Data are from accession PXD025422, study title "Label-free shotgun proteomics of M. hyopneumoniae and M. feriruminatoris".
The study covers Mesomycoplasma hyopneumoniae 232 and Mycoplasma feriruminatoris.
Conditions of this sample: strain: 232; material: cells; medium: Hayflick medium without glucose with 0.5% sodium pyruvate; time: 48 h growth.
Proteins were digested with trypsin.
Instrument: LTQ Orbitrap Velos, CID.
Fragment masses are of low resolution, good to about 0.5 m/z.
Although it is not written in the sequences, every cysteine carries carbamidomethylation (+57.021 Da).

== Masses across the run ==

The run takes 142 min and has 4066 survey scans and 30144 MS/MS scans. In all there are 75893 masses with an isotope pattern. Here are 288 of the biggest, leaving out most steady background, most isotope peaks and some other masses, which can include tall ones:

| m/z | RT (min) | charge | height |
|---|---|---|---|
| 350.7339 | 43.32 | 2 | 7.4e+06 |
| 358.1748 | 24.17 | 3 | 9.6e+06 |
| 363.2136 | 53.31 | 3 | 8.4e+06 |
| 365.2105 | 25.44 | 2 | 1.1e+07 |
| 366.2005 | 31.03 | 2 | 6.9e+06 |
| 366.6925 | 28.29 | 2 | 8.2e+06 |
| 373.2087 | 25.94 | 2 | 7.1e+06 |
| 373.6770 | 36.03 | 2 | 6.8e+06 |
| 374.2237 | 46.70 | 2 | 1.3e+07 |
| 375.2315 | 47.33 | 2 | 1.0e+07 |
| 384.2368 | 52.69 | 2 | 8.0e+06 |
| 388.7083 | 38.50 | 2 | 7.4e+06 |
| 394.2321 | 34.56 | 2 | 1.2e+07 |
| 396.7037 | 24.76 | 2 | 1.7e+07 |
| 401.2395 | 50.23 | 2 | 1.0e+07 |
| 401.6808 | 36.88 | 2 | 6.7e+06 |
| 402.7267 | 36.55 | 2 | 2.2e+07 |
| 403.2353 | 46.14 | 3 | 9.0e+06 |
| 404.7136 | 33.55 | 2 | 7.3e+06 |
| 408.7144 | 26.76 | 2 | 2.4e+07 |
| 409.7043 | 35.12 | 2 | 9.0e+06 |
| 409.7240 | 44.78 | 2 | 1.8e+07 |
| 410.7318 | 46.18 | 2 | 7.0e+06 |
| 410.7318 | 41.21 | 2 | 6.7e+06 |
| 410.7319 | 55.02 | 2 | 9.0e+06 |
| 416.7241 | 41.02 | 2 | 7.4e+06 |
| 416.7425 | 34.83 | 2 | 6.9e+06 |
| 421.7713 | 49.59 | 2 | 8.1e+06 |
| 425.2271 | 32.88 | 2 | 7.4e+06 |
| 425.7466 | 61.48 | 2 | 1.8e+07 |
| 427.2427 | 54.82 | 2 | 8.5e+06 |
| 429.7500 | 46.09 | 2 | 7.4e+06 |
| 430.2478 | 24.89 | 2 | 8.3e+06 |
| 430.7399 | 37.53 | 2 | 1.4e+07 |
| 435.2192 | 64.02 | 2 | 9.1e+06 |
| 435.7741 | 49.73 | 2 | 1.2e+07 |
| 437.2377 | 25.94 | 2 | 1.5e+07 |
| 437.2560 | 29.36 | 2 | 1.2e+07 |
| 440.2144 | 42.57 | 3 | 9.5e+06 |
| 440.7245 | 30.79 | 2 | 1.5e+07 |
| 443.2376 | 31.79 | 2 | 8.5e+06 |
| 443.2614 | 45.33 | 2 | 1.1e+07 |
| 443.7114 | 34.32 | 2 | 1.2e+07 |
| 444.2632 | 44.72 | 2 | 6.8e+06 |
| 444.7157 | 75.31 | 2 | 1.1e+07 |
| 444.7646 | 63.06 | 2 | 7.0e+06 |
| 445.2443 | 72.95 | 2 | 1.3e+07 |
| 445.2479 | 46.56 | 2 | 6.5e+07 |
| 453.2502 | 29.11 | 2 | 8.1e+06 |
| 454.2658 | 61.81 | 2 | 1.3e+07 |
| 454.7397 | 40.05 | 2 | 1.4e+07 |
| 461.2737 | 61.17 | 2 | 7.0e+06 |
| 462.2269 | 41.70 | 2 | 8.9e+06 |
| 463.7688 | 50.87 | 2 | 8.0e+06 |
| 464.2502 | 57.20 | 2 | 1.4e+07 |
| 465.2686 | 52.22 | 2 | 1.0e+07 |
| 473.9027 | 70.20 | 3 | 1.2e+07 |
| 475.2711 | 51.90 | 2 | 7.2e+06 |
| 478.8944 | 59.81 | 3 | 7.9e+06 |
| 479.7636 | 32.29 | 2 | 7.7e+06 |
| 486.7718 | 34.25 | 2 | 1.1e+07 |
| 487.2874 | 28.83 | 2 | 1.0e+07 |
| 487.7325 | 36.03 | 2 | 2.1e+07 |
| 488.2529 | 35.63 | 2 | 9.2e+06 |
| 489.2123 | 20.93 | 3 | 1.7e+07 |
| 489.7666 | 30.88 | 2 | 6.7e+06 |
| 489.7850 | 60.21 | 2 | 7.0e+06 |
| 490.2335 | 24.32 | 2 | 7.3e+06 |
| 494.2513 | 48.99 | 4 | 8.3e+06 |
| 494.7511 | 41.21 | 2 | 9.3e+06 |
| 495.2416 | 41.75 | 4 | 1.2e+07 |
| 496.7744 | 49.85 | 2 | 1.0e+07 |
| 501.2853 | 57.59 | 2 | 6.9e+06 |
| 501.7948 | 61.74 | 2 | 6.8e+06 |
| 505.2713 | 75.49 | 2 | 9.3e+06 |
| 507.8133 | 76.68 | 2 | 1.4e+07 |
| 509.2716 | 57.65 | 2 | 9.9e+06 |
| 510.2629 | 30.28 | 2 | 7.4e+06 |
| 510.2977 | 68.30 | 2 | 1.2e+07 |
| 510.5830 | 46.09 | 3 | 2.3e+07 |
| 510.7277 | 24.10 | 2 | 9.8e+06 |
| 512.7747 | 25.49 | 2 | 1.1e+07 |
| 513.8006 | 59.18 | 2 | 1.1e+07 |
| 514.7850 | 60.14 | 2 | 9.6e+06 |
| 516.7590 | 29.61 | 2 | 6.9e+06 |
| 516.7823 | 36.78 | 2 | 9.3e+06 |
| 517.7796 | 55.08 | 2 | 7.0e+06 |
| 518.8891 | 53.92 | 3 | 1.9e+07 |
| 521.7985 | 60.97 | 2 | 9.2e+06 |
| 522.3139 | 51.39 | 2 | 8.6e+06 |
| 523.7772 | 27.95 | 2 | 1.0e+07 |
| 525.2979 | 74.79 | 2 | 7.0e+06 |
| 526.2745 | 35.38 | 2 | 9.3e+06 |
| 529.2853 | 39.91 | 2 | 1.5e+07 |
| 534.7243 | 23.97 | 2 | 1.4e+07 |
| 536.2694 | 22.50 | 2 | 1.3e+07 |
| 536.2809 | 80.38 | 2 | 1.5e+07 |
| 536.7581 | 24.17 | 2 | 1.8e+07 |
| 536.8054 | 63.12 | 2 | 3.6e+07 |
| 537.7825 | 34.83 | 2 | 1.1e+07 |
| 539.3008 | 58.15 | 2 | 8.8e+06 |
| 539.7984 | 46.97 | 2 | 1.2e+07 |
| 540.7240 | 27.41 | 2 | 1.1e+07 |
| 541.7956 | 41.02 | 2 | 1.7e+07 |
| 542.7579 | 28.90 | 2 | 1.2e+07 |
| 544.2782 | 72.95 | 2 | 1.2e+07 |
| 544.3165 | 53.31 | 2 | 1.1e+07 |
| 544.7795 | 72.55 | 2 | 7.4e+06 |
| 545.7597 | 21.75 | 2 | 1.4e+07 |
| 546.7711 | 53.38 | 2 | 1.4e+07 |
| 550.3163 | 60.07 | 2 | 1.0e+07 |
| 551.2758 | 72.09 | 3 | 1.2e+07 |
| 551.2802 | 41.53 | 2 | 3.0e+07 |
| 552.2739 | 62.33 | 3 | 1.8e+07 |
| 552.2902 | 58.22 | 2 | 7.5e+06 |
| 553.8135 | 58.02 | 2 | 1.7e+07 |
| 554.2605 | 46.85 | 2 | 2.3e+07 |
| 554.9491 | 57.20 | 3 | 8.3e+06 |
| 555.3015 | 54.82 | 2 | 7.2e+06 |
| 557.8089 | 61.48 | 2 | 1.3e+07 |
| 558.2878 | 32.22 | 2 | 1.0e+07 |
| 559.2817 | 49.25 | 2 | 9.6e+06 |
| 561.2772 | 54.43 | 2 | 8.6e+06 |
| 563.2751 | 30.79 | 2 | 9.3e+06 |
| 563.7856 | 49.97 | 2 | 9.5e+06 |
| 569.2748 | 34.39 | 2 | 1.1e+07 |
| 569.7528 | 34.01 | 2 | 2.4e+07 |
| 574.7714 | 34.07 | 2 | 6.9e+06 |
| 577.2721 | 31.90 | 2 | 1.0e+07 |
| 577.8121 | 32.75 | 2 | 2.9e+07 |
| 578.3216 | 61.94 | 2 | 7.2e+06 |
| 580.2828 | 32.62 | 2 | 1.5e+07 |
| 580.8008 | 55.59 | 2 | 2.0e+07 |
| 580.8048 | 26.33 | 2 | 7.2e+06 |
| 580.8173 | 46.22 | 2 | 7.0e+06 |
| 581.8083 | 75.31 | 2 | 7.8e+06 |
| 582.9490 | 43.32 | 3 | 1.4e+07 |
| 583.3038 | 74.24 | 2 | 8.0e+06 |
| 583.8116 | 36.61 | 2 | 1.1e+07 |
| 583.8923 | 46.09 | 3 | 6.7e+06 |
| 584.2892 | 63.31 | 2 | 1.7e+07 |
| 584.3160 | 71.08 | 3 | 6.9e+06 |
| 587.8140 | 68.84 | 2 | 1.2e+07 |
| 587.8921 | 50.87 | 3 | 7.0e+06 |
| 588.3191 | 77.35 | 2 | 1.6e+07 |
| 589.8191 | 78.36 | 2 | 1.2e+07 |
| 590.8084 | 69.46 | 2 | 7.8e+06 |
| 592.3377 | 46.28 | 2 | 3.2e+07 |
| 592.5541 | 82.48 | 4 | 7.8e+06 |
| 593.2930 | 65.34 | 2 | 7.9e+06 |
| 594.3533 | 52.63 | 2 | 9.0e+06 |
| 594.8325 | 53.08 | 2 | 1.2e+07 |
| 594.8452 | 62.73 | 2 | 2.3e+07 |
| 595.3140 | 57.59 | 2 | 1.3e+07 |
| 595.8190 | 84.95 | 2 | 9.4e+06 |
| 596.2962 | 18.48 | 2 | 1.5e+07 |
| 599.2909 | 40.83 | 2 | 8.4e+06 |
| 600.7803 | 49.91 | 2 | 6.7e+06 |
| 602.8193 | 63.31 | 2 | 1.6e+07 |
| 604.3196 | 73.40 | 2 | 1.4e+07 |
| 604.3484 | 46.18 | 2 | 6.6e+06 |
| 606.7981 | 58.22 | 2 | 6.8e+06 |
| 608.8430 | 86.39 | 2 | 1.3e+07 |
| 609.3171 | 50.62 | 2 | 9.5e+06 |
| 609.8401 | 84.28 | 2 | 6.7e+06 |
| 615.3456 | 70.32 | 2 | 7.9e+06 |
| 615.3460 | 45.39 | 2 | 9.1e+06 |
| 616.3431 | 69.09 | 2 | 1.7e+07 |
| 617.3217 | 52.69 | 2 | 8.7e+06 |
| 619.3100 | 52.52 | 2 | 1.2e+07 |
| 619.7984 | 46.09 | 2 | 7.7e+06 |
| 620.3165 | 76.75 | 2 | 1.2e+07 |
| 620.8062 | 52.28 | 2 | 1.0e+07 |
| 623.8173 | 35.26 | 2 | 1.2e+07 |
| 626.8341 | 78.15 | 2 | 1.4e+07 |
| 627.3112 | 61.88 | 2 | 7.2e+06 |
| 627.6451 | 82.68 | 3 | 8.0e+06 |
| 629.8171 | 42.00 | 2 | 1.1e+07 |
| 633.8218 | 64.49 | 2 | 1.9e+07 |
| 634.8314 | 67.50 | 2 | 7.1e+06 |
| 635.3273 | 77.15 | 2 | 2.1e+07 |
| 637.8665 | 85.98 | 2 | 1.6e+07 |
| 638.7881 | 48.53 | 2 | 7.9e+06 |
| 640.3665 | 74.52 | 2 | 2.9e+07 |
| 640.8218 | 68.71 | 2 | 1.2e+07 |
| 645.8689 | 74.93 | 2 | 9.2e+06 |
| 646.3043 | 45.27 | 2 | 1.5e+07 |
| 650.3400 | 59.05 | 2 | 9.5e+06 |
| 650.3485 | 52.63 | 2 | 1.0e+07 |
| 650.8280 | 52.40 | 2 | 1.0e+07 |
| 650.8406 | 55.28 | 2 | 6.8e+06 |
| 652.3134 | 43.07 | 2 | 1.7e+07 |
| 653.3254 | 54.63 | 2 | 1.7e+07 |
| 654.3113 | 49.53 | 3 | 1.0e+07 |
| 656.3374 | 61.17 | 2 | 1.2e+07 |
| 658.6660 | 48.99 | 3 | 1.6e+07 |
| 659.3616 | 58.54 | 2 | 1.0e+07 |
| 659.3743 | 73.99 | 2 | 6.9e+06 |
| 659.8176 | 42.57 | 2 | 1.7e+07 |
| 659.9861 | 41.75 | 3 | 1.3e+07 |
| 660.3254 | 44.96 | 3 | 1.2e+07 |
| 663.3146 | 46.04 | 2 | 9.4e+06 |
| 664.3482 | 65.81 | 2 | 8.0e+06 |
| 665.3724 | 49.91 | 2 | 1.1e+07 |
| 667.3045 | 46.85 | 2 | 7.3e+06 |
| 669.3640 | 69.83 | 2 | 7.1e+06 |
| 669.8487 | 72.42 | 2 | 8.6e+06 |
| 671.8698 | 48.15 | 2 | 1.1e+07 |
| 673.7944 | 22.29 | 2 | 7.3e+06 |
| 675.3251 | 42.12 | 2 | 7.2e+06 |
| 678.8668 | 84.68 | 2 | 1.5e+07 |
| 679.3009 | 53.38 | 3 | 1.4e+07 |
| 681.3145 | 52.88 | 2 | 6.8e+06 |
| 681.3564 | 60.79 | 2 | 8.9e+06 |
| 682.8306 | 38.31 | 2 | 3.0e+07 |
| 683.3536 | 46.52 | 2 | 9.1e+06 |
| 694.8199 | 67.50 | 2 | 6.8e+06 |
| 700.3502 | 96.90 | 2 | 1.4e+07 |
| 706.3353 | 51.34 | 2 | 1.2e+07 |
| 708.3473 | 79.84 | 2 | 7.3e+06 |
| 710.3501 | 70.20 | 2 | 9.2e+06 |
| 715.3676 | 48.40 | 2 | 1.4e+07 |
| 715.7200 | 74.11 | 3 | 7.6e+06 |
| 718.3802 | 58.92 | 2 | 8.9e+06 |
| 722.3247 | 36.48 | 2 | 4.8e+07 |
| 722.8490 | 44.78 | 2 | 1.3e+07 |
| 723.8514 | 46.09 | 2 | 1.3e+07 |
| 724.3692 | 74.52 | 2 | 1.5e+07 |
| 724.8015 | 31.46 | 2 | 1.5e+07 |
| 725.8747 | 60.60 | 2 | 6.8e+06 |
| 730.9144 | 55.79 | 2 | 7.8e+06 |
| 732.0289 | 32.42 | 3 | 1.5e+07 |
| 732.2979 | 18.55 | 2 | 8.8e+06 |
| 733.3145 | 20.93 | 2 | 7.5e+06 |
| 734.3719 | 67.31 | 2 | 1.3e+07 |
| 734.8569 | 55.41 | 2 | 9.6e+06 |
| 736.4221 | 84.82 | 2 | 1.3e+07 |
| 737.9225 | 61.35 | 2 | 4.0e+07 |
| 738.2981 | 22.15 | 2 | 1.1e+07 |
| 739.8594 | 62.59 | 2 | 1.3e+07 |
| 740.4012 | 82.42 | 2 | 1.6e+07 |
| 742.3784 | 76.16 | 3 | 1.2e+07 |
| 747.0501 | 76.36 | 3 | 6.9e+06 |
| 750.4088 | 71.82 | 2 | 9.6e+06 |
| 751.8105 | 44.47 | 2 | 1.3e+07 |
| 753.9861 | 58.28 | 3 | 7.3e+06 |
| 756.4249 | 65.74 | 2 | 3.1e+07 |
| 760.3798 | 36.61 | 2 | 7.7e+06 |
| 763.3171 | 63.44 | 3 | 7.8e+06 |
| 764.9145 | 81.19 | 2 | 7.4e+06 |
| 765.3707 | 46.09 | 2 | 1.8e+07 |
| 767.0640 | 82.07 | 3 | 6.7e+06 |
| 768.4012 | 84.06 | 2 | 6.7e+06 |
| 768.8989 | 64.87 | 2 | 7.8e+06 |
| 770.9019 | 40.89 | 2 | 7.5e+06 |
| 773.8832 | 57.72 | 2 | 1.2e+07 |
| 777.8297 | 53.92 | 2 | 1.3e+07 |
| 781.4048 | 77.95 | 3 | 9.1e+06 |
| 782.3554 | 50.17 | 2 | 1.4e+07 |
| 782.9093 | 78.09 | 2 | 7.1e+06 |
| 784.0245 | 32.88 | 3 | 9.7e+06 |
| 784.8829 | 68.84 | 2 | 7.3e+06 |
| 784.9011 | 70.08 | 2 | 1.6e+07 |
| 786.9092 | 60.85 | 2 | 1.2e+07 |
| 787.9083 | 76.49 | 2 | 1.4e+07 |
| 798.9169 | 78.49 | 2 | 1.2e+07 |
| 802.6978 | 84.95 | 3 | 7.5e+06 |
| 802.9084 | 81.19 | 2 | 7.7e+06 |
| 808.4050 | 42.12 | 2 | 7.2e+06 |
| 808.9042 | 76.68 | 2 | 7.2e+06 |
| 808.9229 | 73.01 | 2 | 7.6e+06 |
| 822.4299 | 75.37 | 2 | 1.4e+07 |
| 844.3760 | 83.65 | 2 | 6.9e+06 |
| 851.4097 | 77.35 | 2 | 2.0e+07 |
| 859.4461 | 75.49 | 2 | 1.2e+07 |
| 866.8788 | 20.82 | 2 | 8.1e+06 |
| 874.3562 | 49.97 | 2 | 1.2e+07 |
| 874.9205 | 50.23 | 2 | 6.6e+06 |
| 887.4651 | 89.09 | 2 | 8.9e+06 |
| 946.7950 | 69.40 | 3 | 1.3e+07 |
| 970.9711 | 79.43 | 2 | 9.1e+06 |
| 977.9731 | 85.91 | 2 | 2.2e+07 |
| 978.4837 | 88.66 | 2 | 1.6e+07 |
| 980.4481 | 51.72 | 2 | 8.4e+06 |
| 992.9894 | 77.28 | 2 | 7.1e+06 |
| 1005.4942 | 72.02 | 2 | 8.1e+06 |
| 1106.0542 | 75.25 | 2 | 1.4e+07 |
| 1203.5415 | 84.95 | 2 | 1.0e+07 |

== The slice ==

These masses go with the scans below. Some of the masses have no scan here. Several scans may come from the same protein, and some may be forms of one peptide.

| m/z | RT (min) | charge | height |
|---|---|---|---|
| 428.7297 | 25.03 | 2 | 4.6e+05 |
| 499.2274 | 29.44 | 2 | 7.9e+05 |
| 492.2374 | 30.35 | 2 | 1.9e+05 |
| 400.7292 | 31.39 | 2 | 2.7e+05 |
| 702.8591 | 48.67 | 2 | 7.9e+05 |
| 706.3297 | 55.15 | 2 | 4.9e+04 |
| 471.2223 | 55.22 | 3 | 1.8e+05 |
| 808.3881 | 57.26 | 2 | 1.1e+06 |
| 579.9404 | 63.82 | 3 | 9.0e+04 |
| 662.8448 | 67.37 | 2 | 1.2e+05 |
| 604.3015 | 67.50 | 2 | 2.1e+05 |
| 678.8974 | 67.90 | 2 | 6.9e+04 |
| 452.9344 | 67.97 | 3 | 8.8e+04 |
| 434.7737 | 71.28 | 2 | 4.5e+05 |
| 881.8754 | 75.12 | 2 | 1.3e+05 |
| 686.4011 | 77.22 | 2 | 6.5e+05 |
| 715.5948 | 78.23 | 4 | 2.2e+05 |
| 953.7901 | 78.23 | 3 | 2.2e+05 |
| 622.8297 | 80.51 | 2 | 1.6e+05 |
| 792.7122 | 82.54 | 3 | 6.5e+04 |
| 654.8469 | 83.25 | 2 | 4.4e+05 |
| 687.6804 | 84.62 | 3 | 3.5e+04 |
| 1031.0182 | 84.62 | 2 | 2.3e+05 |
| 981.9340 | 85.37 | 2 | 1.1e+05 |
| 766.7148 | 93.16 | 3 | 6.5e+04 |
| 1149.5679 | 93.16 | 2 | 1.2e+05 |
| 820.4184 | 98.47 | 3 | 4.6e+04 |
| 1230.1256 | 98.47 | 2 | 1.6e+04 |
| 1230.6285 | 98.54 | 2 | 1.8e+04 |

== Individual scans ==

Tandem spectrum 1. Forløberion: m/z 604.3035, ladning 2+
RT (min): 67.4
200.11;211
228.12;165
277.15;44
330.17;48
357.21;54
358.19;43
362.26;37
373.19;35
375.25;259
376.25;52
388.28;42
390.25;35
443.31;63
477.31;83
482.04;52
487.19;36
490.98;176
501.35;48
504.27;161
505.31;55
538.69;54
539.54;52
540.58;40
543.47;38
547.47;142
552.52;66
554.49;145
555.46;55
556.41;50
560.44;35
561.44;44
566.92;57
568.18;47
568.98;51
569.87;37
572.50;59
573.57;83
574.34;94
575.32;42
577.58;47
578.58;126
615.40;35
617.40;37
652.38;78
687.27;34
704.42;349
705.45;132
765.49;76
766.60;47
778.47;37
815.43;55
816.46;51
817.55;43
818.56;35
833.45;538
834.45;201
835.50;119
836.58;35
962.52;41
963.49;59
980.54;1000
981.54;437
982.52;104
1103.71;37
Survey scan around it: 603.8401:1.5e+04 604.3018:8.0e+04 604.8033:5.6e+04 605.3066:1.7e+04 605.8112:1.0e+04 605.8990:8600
Best match: NLFELNDNTK (prob. 0.99)
Source protein: a variant or close relative of Uncharacterized protein (mhp535, Q600C1, Mesomycoplasma hyopneumoniae)
Fragment assignments: 200.11: a2, 228.12: b2, 357.21: b3-18, 362.26: y3, 375.25: b3, 376.25: b3 13C, 477.31: y4, 487.19: b4-17, 490.98: y8^2, 504.27: b4, 505.31: b4 13C, 547.47: y9^2, 574.34: y5-17, 575.32: y5-17 13C, 617.40: b5, 704.42: y6, 705.45: y6 13C, 815.43: y7-18, 833.45: y7, 834.45: y7 13C, 962.52: y8-18, 963.49: y8-17, 980.54: y8, 981.54: y8 13C

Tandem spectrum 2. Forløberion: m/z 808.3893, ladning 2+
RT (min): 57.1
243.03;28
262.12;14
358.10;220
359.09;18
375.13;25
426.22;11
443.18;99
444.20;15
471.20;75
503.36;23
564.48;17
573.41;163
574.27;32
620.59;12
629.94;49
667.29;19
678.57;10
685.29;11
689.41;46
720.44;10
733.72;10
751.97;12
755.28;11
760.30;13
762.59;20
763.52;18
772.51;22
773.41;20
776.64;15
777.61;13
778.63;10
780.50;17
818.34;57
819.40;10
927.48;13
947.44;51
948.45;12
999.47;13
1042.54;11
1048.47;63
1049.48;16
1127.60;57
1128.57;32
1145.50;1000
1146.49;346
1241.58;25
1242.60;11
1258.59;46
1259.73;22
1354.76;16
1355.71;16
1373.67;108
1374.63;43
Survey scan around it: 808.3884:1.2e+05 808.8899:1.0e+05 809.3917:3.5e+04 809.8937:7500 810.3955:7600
Best match: IEDLPTEEDAQIDK (prob. 0.99)
Source protein: Uncharacterized protein (mhp535, Q600C1, Mesomycoplasma hyopneumoniae)
Fragment assignments: 243.03: b2, 262.12: y2, 358.10: b3, 359.09: b3 13C, 375.13: y3, 443.18: a4, 471.20: b4, 503.36: y4, 573.41: y10^2, 574.27: y5, 629.94: y11^2, 689.41: y6, 818.34: y7, 819.40: y7 13C, 947.44: y8, 948.45: y8 13C, 1048.47: y9, 1049.48: y9 13C, 1127.60: y10-18, 1145.50: y10, 1146.49: y10 13C, 1258.59: y11, 1259.73: y11 13C, 1373.67: y12, 1374.63: y12 13C

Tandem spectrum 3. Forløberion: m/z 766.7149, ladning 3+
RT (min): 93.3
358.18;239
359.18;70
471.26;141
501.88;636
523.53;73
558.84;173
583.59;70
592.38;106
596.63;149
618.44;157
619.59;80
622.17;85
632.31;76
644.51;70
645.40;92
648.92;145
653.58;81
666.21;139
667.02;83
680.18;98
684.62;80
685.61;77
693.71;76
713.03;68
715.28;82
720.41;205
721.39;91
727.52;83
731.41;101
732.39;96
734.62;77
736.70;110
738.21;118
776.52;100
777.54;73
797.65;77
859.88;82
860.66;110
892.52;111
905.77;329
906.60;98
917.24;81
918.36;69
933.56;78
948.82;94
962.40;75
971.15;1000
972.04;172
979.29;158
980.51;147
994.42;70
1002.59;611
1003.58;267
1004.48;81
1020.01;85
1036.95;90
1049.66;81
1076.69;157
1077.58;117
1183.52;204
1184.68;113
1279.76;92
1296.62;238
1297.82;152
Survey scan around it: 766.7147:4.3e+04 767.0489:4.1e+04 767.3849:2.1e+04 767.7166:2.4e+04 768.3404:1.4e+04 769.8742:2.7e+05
Best match: FNLATNYTEEIPEASFIPNK (prob. 0.90)
Source protein: Uncharacterized protein (mhp535, Q600C1, Mesomycoplasma hyopneumoniae)
Fragment assignments: 358.18: y3, 359.18: y3 13C, 471.26: y4, 501.88: y9^2, 592.38: b10^2, 618.44: y5, 619.59: y5 13C, 648.92: b11^2, 738.21: y13^2, 776.52: y7, 797.65: b14^2, 905.77: b16-18^2, 971.15: b17^2, 1002.59: y9, 1003.58: y9 13C, 1076.69: b19^2, 1183.52: b10, 1184.68: b10 13C, 1296.62: b11, 1297.82: b11 13C

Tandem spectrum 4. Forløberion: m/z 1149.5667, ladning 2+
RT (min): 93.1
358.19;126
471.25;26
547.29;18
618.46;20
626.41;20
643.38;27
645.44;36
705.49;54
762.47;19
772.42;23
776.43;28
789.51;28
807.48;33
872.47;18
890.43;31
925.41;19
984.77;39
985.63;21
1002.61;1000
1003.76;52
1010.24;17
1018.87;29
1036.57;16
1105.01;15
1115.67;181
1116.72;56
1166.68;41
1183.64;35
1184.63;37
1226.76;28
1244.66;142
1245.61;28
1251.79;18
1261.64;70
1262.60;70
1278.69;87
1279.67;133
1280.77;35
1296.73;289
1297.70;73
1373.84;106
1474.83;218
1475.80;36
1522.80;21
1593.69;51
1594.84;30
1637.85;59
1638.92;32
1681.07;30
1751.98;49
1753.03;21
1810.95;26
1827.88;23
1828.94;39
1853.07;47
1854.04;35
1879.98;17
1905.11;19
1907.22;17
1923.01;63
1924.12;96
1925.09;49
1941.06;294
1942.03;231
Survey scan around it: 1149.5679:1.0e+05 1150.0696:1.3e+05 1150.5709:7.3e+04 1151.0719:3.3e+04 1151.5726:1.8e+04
The same neutral mass as scan 3, in a different charge state and at about the same time. Recurring here: that scan's b10, b11, y4, y5, y7 and y9.
Best match: FNLATNYTEEIPEASFIPNK (prob. 0.99)
Source protein: Uncharacterized protein (mhp535, Q600C1, Mesomycoplasma hyopneumoniae)
Fragment assignments: 358.19: y3 or b3-17, 471.25: y4, 547.29: b5, 618.46: y5, 643.38: b6-18, 705.49: y6, 776.43: y7, 807.48: b7-17, 1002.61: y9, 1003.76: y9 13C, 1036.57: b9-18, 1115.67: y10, 1116.72: y10 13C, 1166.68: b10-17, 1183.64: b10, 1226.76: y11-18, 1244.66: y11, 1245.61: y11 13C, 1278.69: b11-18, 1279.67: b11-17, 1280.77: b11-17 13C, 1296.73: b11, 1297.70: b11 13C, 1373.84: y12, 1474.83: y13, 1475.80: y13 13C, 1522.80: b13, 1593.69: b14, 1594.84: b14 13C, 1637.85: y14, 1638.92: y14 13C, 1751.98: y15, 1753.03: y15 13C, 1810.95: b16-17, 1827.88: b16, 1853.07: y16, 1854.04: y16 13C, 1923.01: b17-18, 1924.12: y17, 1925.09: y17 13C, 1941.06: b17, 1942.03: b17 13C

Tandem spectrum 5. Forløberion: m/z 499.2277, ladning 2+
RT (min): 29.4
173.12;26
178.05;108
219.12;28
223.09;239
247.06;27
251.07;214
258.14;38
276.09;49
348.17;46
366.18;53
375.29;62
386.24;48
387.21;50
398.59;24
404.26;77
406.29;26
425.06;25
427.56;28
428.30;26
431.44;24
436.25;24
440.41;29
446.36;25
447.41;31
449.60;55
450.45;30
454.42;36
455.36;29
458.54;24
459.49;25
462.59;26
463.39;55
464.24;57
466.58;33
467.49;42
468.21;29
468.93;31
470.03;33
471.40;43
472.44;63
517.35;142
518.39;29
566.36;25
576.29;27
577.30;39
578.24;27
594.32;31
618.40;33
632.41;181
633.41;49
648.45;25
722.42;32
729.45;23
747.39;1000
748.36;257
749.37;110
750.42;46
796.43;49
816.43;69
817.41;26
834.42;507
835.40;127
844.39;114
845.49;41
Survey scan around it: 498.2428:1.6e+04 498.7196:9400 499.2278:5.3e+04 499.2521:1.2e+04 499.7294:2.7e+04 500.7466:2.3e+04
Best match: YSDDLQEK (prob. 0.99)
Source protein: Uncharacterized protein (mhp535, Q600C1, Mesomycoplasma hyopneumoniae)
Fragment assignments: 223.09: a2, 251.07: b2, 258.14: y2-18, 348.17: b3-18, 366.18: b3, 386.24: y3-18, 387.21: y3-17, 404.26: y3, 517.35: y4, 518.39: y4 13C, 576.29: b5-18, 594.32: b5, 632.41: y5, 633.41: y5 13C, 722.42: b6, 729.45: y6-18, 747.39: y6, 748.36: y6 13C, 816.43: y7-18, 834.42: y7, 835.40: y7 13C

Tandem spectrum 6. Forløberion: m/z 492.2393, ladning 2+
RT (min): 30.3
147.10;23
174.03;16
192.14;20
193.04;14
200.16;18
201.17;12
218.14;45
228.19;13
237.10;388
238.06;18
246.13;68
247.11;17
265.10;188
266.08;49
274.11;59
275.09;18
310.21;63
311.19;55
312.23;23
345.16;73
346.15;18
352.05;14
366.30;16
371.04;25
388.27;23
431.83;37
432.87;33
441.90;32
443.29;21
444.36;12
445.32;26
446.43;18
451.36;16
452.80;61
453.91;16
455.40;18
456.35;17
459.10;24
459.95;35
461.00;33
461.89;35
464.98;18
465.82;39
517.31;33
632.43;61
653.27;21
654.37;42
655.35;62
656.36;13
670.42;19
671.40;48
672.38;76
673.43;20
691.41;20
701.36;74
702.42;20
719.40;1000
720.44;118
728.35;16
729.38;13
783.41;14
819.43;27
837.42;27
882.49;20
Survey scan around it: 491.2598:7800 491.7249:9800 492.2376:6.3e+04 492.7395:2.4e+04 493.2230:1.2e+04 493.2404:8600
Best match: TYSDEIQK (prob. 0.99)
Source protein: a variant or close relative of Uncharacterized protein (mhp535, Q600C1, Mesomycoplasma hyopneumoniae)
Fragment assignments: 147.10: y1, 237.10: a2, 265.10: b2, 388.27: y3, 517.31: y4, 632.43: y5, 691.41: b6-18, 701.36: y6-18, 719.40: y6, 720.44: y6 13C, 819.43: b7-18, 837.42: b7, 882.49: y7

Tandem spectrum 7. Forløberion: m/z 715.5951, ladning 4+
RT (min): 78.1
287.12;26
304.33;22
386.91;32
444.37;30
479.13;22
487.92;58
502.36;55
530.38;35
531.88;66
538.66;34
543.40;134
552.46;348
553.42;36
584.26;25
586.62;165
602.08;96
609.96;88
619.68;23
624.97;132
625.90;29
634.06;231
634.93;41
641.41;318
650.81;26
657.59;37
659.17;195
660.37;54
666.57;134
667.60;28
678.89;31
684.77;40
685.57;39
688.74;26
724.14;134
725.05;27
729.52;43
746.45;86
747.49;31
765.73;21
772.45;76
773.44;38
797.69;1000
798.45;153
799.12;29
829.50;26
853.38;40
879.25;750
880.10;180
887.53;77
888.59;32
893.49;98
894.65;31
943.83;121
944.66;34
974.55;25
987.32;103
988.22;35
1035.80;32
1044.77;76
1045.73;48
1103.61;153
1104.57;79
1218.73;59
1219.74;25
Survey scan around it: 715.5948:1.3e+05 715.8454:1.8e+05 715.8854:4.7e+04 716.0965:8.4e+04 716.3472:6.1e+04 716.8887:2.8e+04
Best match: FRPEEIDSEYFDESSLSVVKPEEK (prob. 0.99)
Source protein: Uncharacterized protein (mhp535, Q600C1, Mesomycoplasma hyopneumoniae)
Fragment assignments: 304.33: b2, 502.36: y4, 530.38: b4, 552.46: b9^2, 586.62: y15^3, 602.08: y11^2, 624.97: b10-18^2, 634.06: b10^2, 641.41: b5-18, 659.17: b5, 666.57: y12^2, 724.14: y13^2, 729.52: y6, 772.45: b6, 773.44: b6 13C, 797.69: y14^2, 829.50: b13^2, 879.25: y15^2, 887.53: b7, 888.59: b7 13C, 943.83: y16^2, 974.55: b8, 987.32: y17^2, 1044.77: y18^2, 1103.61: b9, 1104.57: b9 13C

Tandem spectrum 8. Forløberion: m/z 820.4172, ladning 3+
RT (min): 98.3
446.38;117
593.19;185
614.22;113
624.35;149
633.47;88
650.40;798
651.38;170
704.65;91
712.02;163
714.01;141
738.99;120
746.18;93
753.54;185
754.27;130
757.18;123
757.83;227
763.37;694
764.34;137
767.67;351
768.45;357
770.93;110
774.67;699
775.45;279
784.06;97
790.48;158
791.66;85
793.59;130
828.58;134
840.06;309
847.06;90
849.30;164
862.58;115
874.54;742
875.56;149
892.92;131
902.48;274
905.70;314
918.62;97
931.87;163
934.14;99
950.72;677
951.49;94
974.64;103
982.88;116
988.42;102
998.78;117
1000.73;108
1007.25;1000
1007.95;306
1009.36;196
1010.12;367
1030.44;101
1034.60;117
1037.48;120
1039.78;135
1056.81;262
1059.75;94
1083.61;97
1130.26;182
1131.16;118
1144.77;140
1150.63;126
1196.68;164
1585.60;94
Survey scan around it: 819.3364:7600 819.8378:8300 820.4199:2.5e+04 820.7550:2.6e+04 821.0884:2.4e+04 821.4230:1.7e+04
Best match: GNPILEENSEIISNSVLGFNGQK (prob. 0.99)
Source protein: Uncharacterized protein (mhp535, Q600C1, Mesomycoplasma hyopneumoniae)
Fragment assignments: 446.38: y4, 593.19: y5, 624.35: b6, 650.40: y6, 651.38: y6 13C, 753.54: b7 or y14^2, 763.37: y7, 764.34: y7 13C, 790.48: b15-18^2, 840.06: b16-18^2, 862.58: y8, 905.70: b17^2, 918.62: y17^2, 934.14: b18^2, 998.78: b19-18^2, 1007.25: b19^2, 1039.78: y19^2, 1083.61: b10, 1144.77: y21^2, 1150.63: y11, 1196.68: b11

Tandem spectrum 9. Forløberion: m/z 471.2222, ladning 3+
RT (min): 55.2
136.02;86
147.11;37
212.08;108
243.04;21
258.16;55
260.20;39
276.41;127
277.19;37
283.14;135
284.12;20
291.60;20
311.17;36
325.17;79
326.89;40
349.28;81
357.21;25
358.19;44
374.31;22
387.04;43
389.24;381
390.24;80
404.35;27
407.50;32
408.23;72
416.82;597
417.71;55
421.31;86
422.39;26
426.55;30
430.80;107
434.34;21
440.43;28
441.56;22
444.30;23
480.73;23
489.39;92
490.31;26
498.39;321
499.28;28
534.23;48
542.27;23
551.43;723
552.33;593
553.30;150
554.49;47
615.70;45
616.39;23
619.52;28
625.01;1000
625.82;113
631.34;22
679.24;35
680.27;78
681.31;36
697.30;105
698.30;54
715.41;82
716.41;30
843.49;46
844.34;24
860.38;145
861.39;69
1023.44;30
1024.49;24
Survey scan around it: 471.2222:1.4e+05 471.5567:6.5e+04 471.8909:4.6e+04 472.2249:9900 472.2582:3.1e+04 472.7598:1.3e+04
Best match: YFRDDYYIEK (prob. 0.99)
Source protein: Uncharacterized protein (mhp535, Q600C1, Mesomycoplasma hyopneumoniae)
Fragment assignments: 136.02: imm(Y), 147.11: y1, 258.16: y2-18, 283.14: a2, 311.17: b2, 349.28: b5^2, 358.19: y5^2, 389.24: y3, 390.24: y3 13C, 416.82: y9^3, 430.80: b6^2, 551.43: y8^2, 552.33: y4, 553.30: y4 13C, 625.01: y9^2, 680.27: b5-17, 681.31: b5-17 13C, 697.30: b5, 698.30: b5 13C, 715.41: y5, 716.41: y5 13C, 860.38: b6, 861.39: b6 13C, 1023.44: b7, 1024.49: b7 13C

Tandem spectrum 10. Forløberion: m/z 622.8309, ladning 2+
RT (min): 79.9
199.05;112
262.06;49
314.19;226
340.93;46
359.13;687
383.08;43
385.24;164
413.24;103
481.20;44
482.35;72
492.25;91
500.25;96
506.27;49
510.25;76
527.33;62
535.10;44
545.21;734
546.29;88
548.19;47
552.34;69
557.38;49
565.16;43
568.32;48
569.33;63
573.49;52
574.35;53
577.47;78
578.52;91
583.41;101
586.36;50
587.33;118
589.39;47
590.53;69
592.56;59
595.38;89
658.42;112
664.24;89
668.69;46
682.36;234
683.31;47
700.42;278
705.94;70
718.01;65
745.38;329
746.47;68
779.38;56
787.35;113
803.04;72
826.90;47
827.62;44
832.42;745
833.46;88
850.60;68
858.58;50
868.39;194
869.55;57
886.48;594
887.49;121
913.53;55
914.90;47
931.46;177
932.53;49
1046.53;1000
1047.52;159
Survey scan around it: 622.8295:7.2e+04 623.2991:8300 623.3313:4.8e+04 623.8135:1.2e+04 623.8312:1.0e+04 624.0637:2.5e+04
Best match: VVDVSSLWPDK (prob. 0.99)
Source protein: Uncharacterized protein (mhp535, Q600C1, Mesomycoplasma hyopneumoniae)
Fragment assignments: 199.05: b2, 262.06: y2, 314.19: b3, 359.13: y3, 385.24: a4, 413.24: b4, 482.35: b5-18, 500.25: b5, 527.33: y4-18, 545.21: y4, 546.29: y4 13C, 569.33: b6-18, 573.49: y10^2, 587.33: b6, 658.42: y5, 682.36: b7-18, 683.31: b7-18 13C, 700.42: b7, 745.38: y6, 746.47: y6 13C, 832.42: y7, 833.46: y7 13C, 868.39: b8-18, 869.55: b8-18 13C, 886.48: b8, 887.49: b8 13C, 913.53: y8-18, 931.46: y8, 932.53: y8 13C, 1046.53: y9, 1047.52: y9 13C

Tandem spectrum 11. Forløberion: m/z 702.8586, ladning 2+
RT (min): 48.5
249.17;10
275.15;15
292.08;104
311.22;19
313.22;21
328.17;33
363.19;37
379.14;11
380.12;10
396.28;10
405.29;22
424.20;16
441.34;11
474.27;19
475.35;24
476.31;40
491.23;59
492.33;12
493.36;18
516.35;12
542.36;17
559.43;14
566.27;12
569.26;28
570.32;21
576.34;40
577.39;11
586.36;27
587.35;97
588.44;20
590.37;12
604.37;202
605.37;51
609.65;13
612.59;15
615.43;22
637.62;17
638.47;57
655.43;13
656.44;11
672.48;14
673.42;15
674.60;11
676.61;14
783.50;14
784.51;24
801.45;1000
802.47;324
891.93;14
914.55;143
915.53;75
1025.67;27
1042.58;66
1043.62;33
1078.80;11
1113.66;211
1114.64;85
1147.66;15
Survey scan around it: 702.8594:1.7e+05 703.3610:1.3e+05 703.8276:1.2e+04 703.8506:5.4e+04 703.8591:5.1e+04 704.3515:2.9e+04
Best match: YQAQIPNDNTIK (prob. 0.99)
Source protein: Uncharacterized protein (mhp535, Q600C1, Mesomycoplasma hyopneumoniae)
Fragment assignments: 292.08: b2, 363.19: b3, 475.35: y4, 491.23: b4, 492.33: b4 13C, 576.34: a5, 586.36: b5-18, 587.35: b5-17, 588.44: b5-17 13C, 604.37: b5, 605.37: b5 13C, 784.51: y7-17, 801.45: y7, 802.47: y7 13C, 914.55: y8, 915.53: y8 13C, 1025.67: y9-17, 1042.58: y9, 1043.62: y9 13C, 1113.66: y10, 1114.64: y10 13C

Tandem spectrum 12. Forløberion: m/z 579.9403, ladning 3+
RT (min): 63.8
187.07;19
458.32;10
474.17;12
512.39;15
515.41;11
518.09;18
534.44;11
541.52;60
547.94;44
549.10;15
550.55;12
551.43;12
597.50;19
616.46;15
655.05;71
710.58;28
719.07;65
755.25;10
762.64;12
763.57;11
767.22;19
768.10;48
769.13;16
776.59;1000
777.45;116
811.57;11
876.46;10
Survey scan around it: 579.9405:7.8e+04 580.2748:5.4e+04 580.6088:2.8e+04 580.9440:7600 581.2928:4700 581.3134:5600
Best match: SVDQDVFANSYHLDK (prob. 0.99)
Source protein: Uncharacterized protein (mhp535, Q600C1, Mesomycoplasma hyopneumoniae)
Fragment assignments: 547.94: y9^2, 655.05: y11^2, 719.07: y12^2, 776.59: y13^2

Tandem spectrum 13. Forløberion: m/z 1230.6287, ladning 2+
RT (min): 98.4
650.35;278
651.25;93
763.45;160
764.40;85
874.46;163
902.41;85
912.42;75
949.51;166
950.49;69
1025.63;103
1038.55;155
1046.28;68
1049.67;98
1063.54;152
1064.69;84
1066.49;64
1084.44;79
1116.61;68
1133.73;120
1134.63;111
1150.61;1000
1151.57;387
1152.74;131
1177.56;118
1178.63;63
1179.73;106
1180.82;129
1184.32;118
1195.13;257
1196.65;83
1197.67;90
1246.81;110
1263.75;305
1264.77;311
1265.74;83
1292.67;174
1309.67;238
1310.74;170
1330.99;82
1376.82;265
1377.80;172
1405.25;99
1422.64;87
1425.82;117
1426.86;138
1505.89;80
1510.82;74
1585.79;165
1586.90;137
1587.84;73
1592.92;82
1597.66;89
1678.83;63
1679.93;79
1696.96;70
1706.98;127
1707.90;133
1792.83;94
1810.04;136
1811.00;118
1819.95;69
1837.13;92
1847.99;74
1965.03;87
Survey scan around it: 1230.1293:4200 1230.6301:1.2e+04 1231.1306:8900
Best match: GNPILEENSEIISNSVLGFNGQK isolated at M+1 (prob. 0.99)
Source protein: Uncharacterized protein (mhp535, Q600C1, Mesomycoplasma hyopneumoniae)
Fragment assignments: 650.35: y6, 651.25: y6 13C, 763.45: y7, 764.40: y7 13C, 949.51: y9, 950.49: y9 13C, 1063.54: y10, 1064.69: y10 13C, 1066.49: b10-17, 1150.61: y11, 1151.57: y11 13C, 1196.65: b11, 1263.75: y12, 1292.67: b12-17, 1309.67: b12, 1310.74: b12 13C, 1376.82: y13, 1377.80: y13 13C, 1505.89: y14, 1510.82: b14, 1592.92: y15, 1597.66: b15, 1678.83: b16-18, 1679.93: b16-17, 1696.96: b16, 1706.98: y16, 1707.90: y16 13C, 1792.83: b17-17, 1810.04: b17, 1811.00: b17 13C, 1965.03: y18

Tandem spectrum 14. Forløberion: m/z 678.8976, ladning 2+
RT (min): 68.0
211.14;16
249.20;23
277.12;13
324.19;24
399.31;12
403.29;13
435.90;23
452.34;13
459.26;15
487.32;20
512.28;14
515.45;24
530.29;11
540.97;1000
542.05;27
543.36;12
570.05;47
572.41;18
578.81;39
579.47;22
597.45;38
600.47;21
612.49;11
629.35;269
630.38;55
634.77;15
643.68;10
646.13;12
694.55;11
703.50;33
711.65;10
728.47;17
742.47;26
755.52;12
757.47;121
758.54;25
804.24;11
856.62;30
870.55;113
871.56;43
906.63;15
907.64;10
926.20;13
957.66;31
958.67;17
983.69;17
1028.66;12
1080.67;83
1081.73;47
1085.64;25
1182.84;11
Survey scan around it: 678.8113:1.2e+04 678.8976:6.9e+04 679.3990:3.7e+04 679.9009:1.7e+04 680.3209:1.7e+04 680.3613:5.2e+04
Best match: YLPIIKPELDR (prob. 0.99)
Source protein: Uncharacterized protein (mhp535, Q600C1, Mesomycoplasma hyopneumoniae)
Fragment assignments: 249.20: a2, 403.29: y3, 435.90: y7^2, 540.97: y9^2, 597.45: y10^2, 600.47: b5, 629.35: y5, 630.38: y5 13C, 728.47: b6, 757.47: y6, 758.54: y6 13C, 870.55: y7, 871.56: y7 13C, 1080.67: y9, 1081.73: y9 13C

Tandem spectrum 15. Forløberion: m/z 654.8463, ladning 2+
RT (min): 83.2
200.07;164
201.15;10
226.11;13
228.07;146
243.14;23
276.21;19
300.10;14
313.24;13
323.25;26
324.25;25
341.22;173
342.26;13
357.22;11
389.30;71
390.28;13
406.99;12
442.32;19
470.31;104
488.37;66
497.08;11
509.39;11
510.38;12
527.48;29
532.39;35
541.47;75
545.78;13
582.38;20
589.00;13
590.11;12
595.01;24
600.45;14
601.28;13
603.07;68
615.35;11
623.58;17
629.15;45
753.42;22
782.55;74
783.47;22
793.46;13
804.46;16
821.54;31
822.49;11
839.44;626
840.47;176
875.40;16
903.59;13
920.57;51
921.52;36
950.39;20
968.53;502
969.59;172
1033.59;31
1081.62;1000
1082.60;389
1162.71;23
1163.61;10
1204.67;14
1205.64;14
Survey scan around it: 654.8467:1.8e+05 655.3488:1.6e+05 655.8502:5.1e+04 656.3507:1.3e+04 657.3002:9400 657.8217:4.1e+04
Best match: NILEGMYVIEK (prob. 0.99)
Source protein: Uncharacterized protein (mhp535, Q600C1, Mesomycoplasma hyopneumoniae)
Fragment assignments: 200.07: a2, 228.07: b2, 276.21: y2, 323.25: b3-18, 341.22: b3, 389.30: y3, 390.28: y3 13C, 470.31: b4, 488.37: y4, 527.48: b5, 532.39: y9-18^2, 541.47: y9^2, 782.55: y6, 783.47: y6 13C, 839.44: y7, 840.47: y7 13C, 920.57: b8, 921.52: b8 13C, 968.53: y8, 969.59: y8 13C, 1033.59: b9, 1081.62: y9, 1082.60: y9 13C, 1162.71: b10, 1163.61: b10 13C

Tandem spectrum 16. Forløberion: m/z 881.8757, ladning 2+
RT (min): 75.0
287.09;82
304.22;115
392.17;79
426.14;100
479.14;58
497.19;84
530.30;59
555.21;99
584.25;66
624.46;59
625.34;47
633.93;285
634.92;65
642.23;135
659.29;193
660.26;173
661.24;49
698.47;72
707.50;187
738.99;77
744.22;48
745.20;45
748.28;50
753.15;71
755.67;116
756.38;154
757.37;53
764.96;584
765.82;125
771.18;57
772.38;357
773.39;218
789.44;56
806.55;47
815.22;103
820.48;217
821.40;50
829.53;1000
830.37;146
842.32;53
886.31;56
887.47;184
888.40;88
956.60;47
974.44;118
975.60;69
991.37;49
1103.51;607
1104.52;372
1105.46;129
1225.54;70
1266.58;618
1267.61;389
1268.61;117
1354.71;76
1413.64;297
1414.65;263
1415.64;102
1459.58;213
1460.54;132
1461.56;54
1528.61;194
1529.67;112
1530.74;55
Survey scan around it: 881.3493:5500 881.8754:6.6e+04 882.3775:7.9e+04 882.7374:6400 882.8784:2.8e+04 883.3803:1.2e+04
Compared with scan 7, the neutral mass is about 1096.61 Da lighter. Shared peaks include that scan's b4, b5, b6, b7, b8, b9, b10^2 and b13^2.
Best match: FRPEEIDSEYFDES (prob. 0.99)
Source protein: Uncharacterized protein (mhp535, Q600C1, Mesomycoplasma hyopneumoniae)
Fragment assignments: 287.09: b2-17, 304.22: b2, 479.14: y4-18, 497.19: y4, 530.30: b4, 633.93: b10^2, 642.23: y5-18 or b5-17, 659.29: b5, 660.26: y5, 661.24: y5 13C, 707.50: b11^2, 764.96: b12^2, 772.38: b6, 773.39: b6 13C, 789.44: y6, 829.53: b13^2, 887.47: b7, 888.40: b7 13C, 956.60: b8-18, 974.44: b8, 975.60: b8 13C, 991.37: y8, 1103.51: b9, 1266.58: b10, 1267.61: b10 13C, 1413.64: b11, 1414.65: b11 13C, 1459.58: y12, 1460.54: y12 13C, 1528.61: b12, 1529.67: b12 13C

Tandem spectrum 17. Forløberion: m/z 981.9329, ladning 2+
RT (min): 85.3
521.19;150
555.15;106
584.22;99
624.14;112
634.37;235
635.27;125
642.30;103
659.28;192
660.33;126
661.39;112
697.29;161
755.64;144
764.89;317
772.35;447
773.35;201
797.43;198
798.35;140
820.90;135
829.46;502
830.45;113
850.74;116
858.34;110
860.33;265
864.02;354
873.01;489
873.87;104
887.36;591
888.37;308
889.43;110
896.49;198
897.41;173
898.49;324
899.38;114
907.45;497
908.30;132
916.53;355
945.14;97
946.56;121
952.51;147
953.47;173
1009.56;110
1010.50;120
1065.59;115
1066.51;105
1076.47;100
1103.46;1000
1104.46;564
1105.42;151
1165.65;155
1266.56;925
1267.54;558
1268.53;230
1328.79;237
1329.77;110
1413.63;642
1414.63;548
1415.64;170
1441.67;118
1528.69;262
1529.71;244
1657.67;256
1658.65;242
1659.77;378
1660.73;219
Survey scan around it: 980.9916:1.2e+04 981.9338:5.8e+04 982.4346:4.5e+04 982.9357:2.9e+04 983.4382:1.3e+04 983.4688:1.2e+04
Against scan 16, this peptide measures about 200.11 Da heavier. Recurring here: that scan's b6, b7, b9, b10, b11, b12, b12^2 and b13^2. Moved by the same mass: that scan's y4 to 697.29 (y6 here), y5 to 860.33 (y7 here), y12 to 1659.77 (y14 here).
Best match: FRPEEIDSEYFDESSL (prob. 0.99)
Source protein: Uncharacterized protein (mhp535, Q600C1, Mesomycoplasma hyopneumoniae)
Fragment assignments: 642.30: b5-17, 659.28: b5, 697.29: y6, 764.89: b12^2, 772.35: b6, 773.35: b6 13C, 829.46: b13^2, 860.33: y7, 873.01: b14^2, 887.36: b7, 888.37: b7 13C, 916.53: b15^2, 1076.47: y9, 1103.46: b9, 1104.46: b9 13C, 1266.56: b10, 1267.54: b10 13C, 1413.63: b11, 1414.63: b11 13C, 1528.69: b12, 1529.71: b12 13C, 1657.67: b13, 1658.65: b13 13C, 1659.77: y14, 1660.73: y14 13C

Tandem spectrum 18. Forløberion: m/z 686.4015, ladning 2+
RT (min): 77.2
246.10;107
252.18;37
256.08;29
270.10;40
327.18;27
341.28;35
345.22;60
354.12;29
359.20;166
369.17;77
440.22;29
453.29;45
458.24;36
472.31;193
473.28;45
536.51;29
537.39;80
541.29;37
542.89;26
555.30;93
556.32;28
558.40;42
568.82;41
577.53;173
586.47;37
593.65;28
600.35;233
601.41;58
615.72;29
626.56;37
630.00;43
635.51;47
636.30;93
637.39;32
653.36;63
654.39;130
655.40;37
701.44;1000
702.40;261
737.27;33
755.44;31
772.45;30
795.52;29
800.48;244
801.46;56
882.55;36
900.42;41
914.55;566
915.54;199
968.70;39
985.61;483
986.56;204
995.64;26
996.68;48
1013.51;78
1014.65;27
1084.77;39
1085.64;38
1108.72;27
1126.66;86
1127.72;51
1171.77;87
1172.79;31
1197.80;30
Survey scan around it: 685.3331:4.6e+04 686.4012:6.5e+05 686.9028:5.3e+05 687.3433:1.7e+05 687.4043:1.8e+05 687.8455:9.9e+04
Best match: ISSVANVTQILAR (prob. 0.99)
Source protein: Uncharacterized protein (mhp535, Q600C1, Mesomycoplasma hyopneumoniae)
Fragment assignments: 246.10: y2, 270.10: b3-18, 341.28: y3-18, 359.20: y3, 369.17: b4-18, 440.22: b5-18, 458.24: b5, 472.31: y4, 473.28: y4 13C, 542.89: y10^2, 555.30: b6-17, 556.32: b6-17 13C, 577.53: y11-18^2, 586.47: y11^2, 600.35: y5, 601.41: y5 13C, 653.36: b7-18, 654.39: b7-17, 655.40: b7-17 13C, 701.44: y6, 702.40: y6 13C, 755.44: b8-17, 772.45: b8, 800.48: y7, 801.46: y7 13C, 900.42: b9, 914.55: y8, 915.54: y8 13C, 985.61: y9, 986.56: y9 13C, 1013.51: b10, 1014.65: b10 13C, 1084.77: y10, 1126.66: b11, 1127.72: b11 13C, 1171.77: y11, 1172.79: y11 13C, 1197.80: b12

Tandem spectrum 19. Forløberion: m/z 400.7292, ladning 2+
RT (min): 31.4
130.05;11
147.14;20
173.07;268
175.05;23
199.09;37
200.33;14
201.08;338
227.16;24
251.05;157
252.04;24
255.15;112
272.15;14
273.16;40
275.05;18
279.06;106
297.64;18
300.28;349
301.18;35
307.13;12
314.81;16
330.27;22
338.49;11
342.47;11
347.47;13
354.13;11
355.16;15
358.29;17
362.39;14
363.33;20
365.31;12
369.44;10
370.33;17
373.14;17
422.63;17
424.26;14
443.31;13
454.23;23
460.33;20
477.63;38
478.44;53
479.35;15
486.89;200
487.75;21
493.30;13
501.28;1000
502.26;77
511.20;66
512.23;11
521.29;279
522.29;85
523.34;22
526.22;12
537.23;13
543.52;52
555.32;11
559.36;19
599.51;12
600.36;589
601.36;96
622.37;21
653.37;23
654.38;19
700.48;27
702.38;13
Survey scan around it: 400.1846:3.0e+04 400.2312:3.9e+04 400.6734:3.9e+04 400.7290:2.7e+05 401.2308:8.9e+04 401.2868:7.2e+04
Best match: SLVPEQK (prob. 0.30)
Source protein: Uncharacterized protein (mhp535, Q600C1, Mesomycoplasma hyopneumoniae), if the peptide is right
Fragment assignments: 173.07: a2, 201.08: b2, 251.05: y4^2, 300.28: b3, 501.28: y4, 502.26: y4 13C, 600.36: y5, 601.36: y5 13C

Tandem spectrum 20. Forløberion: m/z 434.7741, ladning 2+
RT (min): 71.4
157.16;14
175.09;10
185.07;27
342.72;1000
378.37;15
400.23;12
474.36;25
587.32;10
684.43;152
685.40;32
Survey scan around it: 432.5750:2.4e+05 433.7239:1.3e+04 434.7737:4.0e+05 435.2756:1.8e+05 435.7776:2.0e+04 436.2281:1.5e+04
Best match: IAPIIWR (prob. 0.99)
Source protein: Uncharacterized protein (mhp535, Q600C1, Mesomycoplasma hyopneumoniae)
Fragment assignments: 175.09: y1, 185.07: b2, 342.72: y5^2, 474.36: y3, 587.32: y4, 684.43: y5, 685.40: y5 13C

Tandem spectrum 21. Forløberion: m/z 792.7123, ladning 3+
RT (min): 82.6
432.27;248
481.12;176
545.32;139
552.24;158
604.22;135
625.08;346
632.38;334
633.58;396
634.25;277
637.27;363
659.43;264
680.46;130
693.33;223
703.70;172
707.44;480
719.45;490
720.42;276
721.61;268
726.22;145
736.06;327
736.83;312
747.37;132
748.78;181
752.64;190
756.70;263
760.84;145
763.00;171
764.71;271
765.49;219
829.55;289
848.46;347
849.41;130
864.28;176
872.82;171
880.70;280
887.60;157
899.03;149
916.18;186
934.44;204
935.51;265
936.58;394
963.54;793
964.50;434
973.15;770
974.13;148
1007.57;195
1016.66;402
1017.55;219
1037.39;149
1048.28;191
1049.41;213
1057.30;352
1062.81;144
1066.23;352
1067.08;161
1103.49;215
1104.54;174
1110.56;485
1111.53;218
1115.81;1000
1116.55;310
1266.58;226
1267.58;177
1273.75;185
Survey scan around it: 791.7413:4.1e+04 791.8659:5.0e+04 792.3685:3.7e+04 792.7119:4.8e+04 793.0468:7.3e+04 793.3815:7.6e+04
Against scan 17, this peptide measures about 413.26 Da heavier. Recurring here: scan 17's b5, b9, b10, b13^2 and b14^2. Moved by the same mass: scan 17's y6 to 1110.56 (y10 here), y7 to 1273.75 (y11 here).
Best match: FRPEEIDSEYFDESSLSVVK (prob. 0.99)
Source protein: Uncharacterized protein (mhp535, Q600C1, Mesomycoplasma hyopneumoniae)
Fragment assignments: 432.27: y4, 545.32: y5, 552.24: b9^2, 632.38: y6, 633.58: b10^2, 637.27: y11^2, 659.43: b5, 707.44: b11^2, 719.45: y7, 720.42: y7 13C, 829.55: b13^2, 848.46: y8, 849.41: y8 13C, 872.82: b14^2, 963.54: y9, 964.50: y9 13C, 973.15: b16^2, 1007.57: b17-18^2, 1016.66: b17^2, 1066.23: b18^2, 1103.49: b9, 1104.54: b9 13C, 1110.56: y10, 1111.53: y10 13C, 1115.81: b19^2, 1266.58: b10, 1267.58: b10 13C, 1273.75: y11

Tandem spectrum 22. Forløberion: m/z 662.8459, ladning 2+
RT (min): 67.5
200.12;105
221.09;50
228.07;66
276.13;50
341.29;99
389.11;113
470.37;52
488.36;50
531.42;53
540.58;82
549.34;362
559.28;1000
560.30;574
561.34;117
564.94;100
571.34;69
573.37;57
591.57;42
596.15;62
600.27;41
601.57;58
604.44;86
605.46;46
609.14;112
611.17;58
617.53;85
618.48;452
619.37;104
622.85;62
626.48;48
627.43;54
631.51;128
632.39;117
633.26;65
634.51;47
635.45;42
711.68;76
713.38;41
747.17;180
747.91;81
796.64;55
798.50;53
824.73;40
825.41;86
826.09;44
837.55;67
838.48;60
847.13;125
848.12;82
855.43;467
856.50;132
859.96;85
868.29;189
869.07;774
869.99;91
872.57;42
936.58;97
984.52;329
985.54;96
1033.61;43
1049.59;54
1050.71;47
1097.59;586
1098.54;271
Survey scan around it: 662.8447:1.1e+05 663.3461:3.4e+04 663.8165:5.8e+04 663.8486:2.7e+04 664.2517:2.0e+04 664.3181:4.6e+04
Compared with scan 15, the neutral mass is about 16.00 Da heavier. Recurring here: scan 15's b2, b3, y2 and y4. Moved by the same mass: that scan's b8 to 936.58, b9 to 1049.59, y6 to 798.50, y7 to 855.43, y8 to 984.52.
Best match: NILEGM[Oxidation]YVIEK (prob. 0.99)
Source protein: Uncharacterized protein (mhp535, Q600C1, Mesomycoplasma hyopneumoniae)
Fragment assignments: 200.12: a2, 228.07: b2, 276.13: y2, 341.29: b3, 488.36: y4, 549.34: y9^2, 798.50: y6, 855.43: y7, 856.50: y7 13C, 936.58: b8, 984.52: y8, 985.54: y8 13C, 1049.59: b9, 1097.59: y9, 1098.54: y9 13C

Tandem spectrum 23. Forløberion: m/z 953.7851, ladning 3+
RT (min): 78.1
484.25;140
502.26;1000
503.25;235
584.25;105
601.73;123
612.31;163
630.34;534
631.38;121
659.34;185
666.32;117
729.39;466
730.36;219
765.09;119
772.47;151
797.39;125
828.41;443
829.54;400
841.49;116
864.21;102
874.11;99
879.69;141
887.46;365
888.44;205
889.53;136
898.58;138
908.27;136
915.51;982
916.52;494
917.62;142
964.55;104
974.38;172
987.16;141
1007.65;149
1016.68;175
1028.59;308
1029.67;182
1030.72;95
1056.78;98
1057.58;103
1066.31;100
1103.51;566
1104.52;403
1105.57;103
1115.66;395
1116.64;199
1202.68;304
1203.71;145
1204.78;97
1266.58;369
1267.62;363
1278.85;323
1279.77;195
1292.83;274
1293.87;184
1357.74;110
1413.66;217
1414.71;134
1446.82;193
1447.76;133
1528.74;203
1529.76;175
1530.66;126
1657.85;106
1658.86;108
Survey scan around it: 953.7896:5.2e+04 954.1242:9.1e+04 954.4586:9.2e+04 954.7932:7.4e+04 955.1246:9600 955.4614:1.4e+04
The same neutral mass as scan 7, in a different charge state and at about the same time. The peaks in common include scan 7's b7, b8, b9, y4, y6, y12^2, y14^2 and y17^2.
Best match: FRPEEIDSEYFDESSLSVVKPEEK (prob. 0.90)
Source protein: Uncharacterized protein (mhp535, Q600C1, Mesomycoplasma hyopneumoniae)
Fragment assignments: 484.25: y4-18, 502.26: y4, 503.25: y4 13C, 612.31: y5-18, 630.34: y5, 659.34: b5, 666.32: y12^2, 729.39: y6, 730.36: y6 13C, 765.09: b12^2, 772.47: b6, 797.39: y14^2, 828.41: y7, 887.46: b7, 888.44: b7 13C, 915.51: y8, 974.38: b8, 987.16: y17^2, 1007.65: b17-18^2, 1016.68: b17^2, 1028.59: y9, 1029.67: y9 13C, 1066.31: b18^2, 1103.51: b9, 1104.52: b9 13C, 1115.66: y10, 1116.64: y10 13C, 1202.68: y11, 1203.71: y11 13C, 1266.58: b10, 1267.62: b10 13C, 1278.85: y22^2, 1292.83: b22^2, 1413.66: b11, 1414.71: b11 13C, 1446.82: y13, 1447.76: y13 13C, 1528.74: b12, 1529.76: b12 13C, 1657.85: b13, 1658.86: b13 13C

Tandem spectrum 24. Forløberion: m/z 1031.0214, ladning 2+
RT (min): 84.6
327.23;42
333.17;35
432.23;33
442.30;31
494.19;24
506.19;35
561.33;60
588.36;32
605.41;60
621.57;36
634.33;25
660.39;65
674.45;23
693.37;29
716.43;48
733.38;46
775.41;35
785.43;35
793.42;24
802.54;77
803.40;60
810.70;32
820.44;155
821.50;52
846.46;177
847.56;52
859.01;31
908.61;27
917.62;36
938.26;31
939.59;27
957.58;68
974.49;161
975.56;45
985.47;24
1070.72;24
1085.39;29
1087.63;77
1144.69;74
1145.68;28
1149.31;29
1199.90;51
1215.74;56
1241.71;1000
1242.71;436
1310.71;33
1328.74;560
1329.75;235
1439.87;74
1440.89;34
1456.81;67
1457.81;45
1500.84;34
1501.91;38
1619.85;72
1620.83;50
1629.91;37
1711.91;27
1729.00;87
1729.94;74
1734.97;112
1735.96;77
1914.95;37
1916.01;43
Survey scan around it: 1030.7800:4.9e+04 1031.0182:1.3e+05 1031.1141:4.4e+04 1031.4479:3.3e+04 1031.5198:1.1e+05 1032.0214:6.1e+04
Best match: NLVDYQSPGLQGEVEVWK (prob. 0.99)
Source protein: Uncharacterized protein (mhp535, Q600C1, Mesomycoplasma hyopneumoniae)
Fragment assignments: 327.23: b3, 333.17: y2, 432.23: y3, 442.30: b4, 561.33: y4, 588.36: b5-17, 605.41: b5, 621.57: y11^2, 660.39: y5, 716.43: b6-17, 733.38: b6, 802.54: b7-18, 810.70: y14^2, 820.44: b7, 821.50: b7 13C, 846.46: y7, 847.56: y7 13C, 974.49: b9 or y8, 1144.69: y10, 1145.68: y10 13C, 1215.74: b11, 1241.71: y11, 1242.71: y11 13C, 1310.71: y12-18, 1328.74: y12, 1329.75: y12 13C, 1439.87: y13-17, 1440.89: y13-17 13C, 1456.81: y13, 1457.81: y13 13C, 1500.84: b14, 1501.91: b14 13C, 1619.85: y14, 1620.83: y14 13C, 1629.91: b15, 1711.91: b16-17, 1729.00: b16, 1729.94: b16 13C, 1734.97: y15, 1735.96: y15 13C, 1914.95: b17, 1916.01: b17 13C

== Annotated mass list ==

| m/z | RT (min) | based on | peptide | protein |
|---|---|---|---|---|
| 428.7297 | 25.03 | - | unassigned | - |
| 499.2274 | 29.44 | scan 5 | YSDDLQEK | mhp535 |
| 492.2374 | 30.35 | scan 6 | TYSDEIQK | a variant or close relative of mhp535 |
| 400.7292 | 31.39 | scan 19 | SLVPEQK (only a guess) | mhp535, if the peptide is right |
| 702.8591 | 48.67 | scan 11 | YQAQIPNDNTIK | mhp535 |
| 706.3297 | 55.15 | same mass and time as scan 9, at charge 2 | YFRDDYYIEK | mhp535 |
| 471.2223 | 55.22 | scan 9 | YFRDDYYIEK | mhp535 |
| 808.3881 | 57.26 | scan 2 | IEDLPTEEDAQIDK | mhp535 |
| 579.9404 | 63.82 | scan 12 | SVDQDVFANSYHLDK | mhp535 |
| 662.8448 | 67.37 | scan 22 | NILEGM[Oxidation]YVIEK | mhp535 |
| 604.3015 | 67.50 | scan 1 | NLFELNDNTK | a variant or close relative of mhp535 |
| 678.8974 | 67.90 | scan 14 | YLPIIKPELDR | mhp535 |
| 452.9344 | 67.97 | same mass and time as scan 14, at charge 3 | YLPIIKPELDR | mhp535 |
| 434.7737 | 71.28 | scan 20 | IAPIIWR | mhp535 |
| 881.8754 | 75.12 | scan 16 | FRPEEIDSEYFDES | mhp535 |
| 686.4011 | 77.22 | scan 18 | ISSVANVTQILAR | mhp535 |
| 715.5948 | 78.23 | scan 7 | FRPEEIDSEYFDESSLSVVKPEEK | mhp535 |
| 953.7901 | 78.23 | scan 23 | FRPEEIDSEYFDESSLSVVKPEEK | mhp535 |
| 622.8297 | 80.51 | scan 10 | VVDVSSLWPDK | mhp535 |
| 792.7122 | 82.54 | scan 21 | FRPEEIDSEYFDESSLSVVK | mhp535 |
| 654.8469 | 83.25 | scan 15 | NILEGMYVIEK | mhp535 |
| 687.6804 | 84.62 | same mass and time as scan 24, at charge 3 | NLVDYQSPGLQGEVEVWK | mhp535 |
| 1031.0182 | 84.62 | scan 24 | NLVDYQSPGLQGEVEVWK | mhp535 |
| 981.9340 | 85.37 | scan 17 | FRPEEIDSEYFDESSL | mhp535 |
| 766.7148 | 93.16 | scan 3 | FNLATNYTEEIPEASFIPNK | mhp535 |
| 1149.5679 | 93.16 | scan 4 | FNLATNYTEEIPEASFIPNK | mhp535 |
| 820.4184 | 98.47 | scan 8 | GNPILEENSEIISNSVLGFNGQK | mhp535 |
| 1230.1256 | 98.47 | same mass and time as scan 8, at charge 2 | GNPILEENSEIISNSVLGFNGQK | mhp535 |
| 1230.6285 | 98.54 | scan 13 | GNPILEENSEIISNSVLGFNGQK isolated at M+1 | mhp535 |

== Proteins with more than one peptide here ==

- Scans 1, 2, 3, 4, 5, 6, 7, 8, 9, 10, 11, 12, 13, 14, 15, 16, 17, 18, 20, 21, 22, 23 and 24: 19 peptides of Uncharacterized protein (mhp535, Q600C1, Mesomycoplasma hyopneumoniae) or of its close relatives. Scan 19 may belong here too.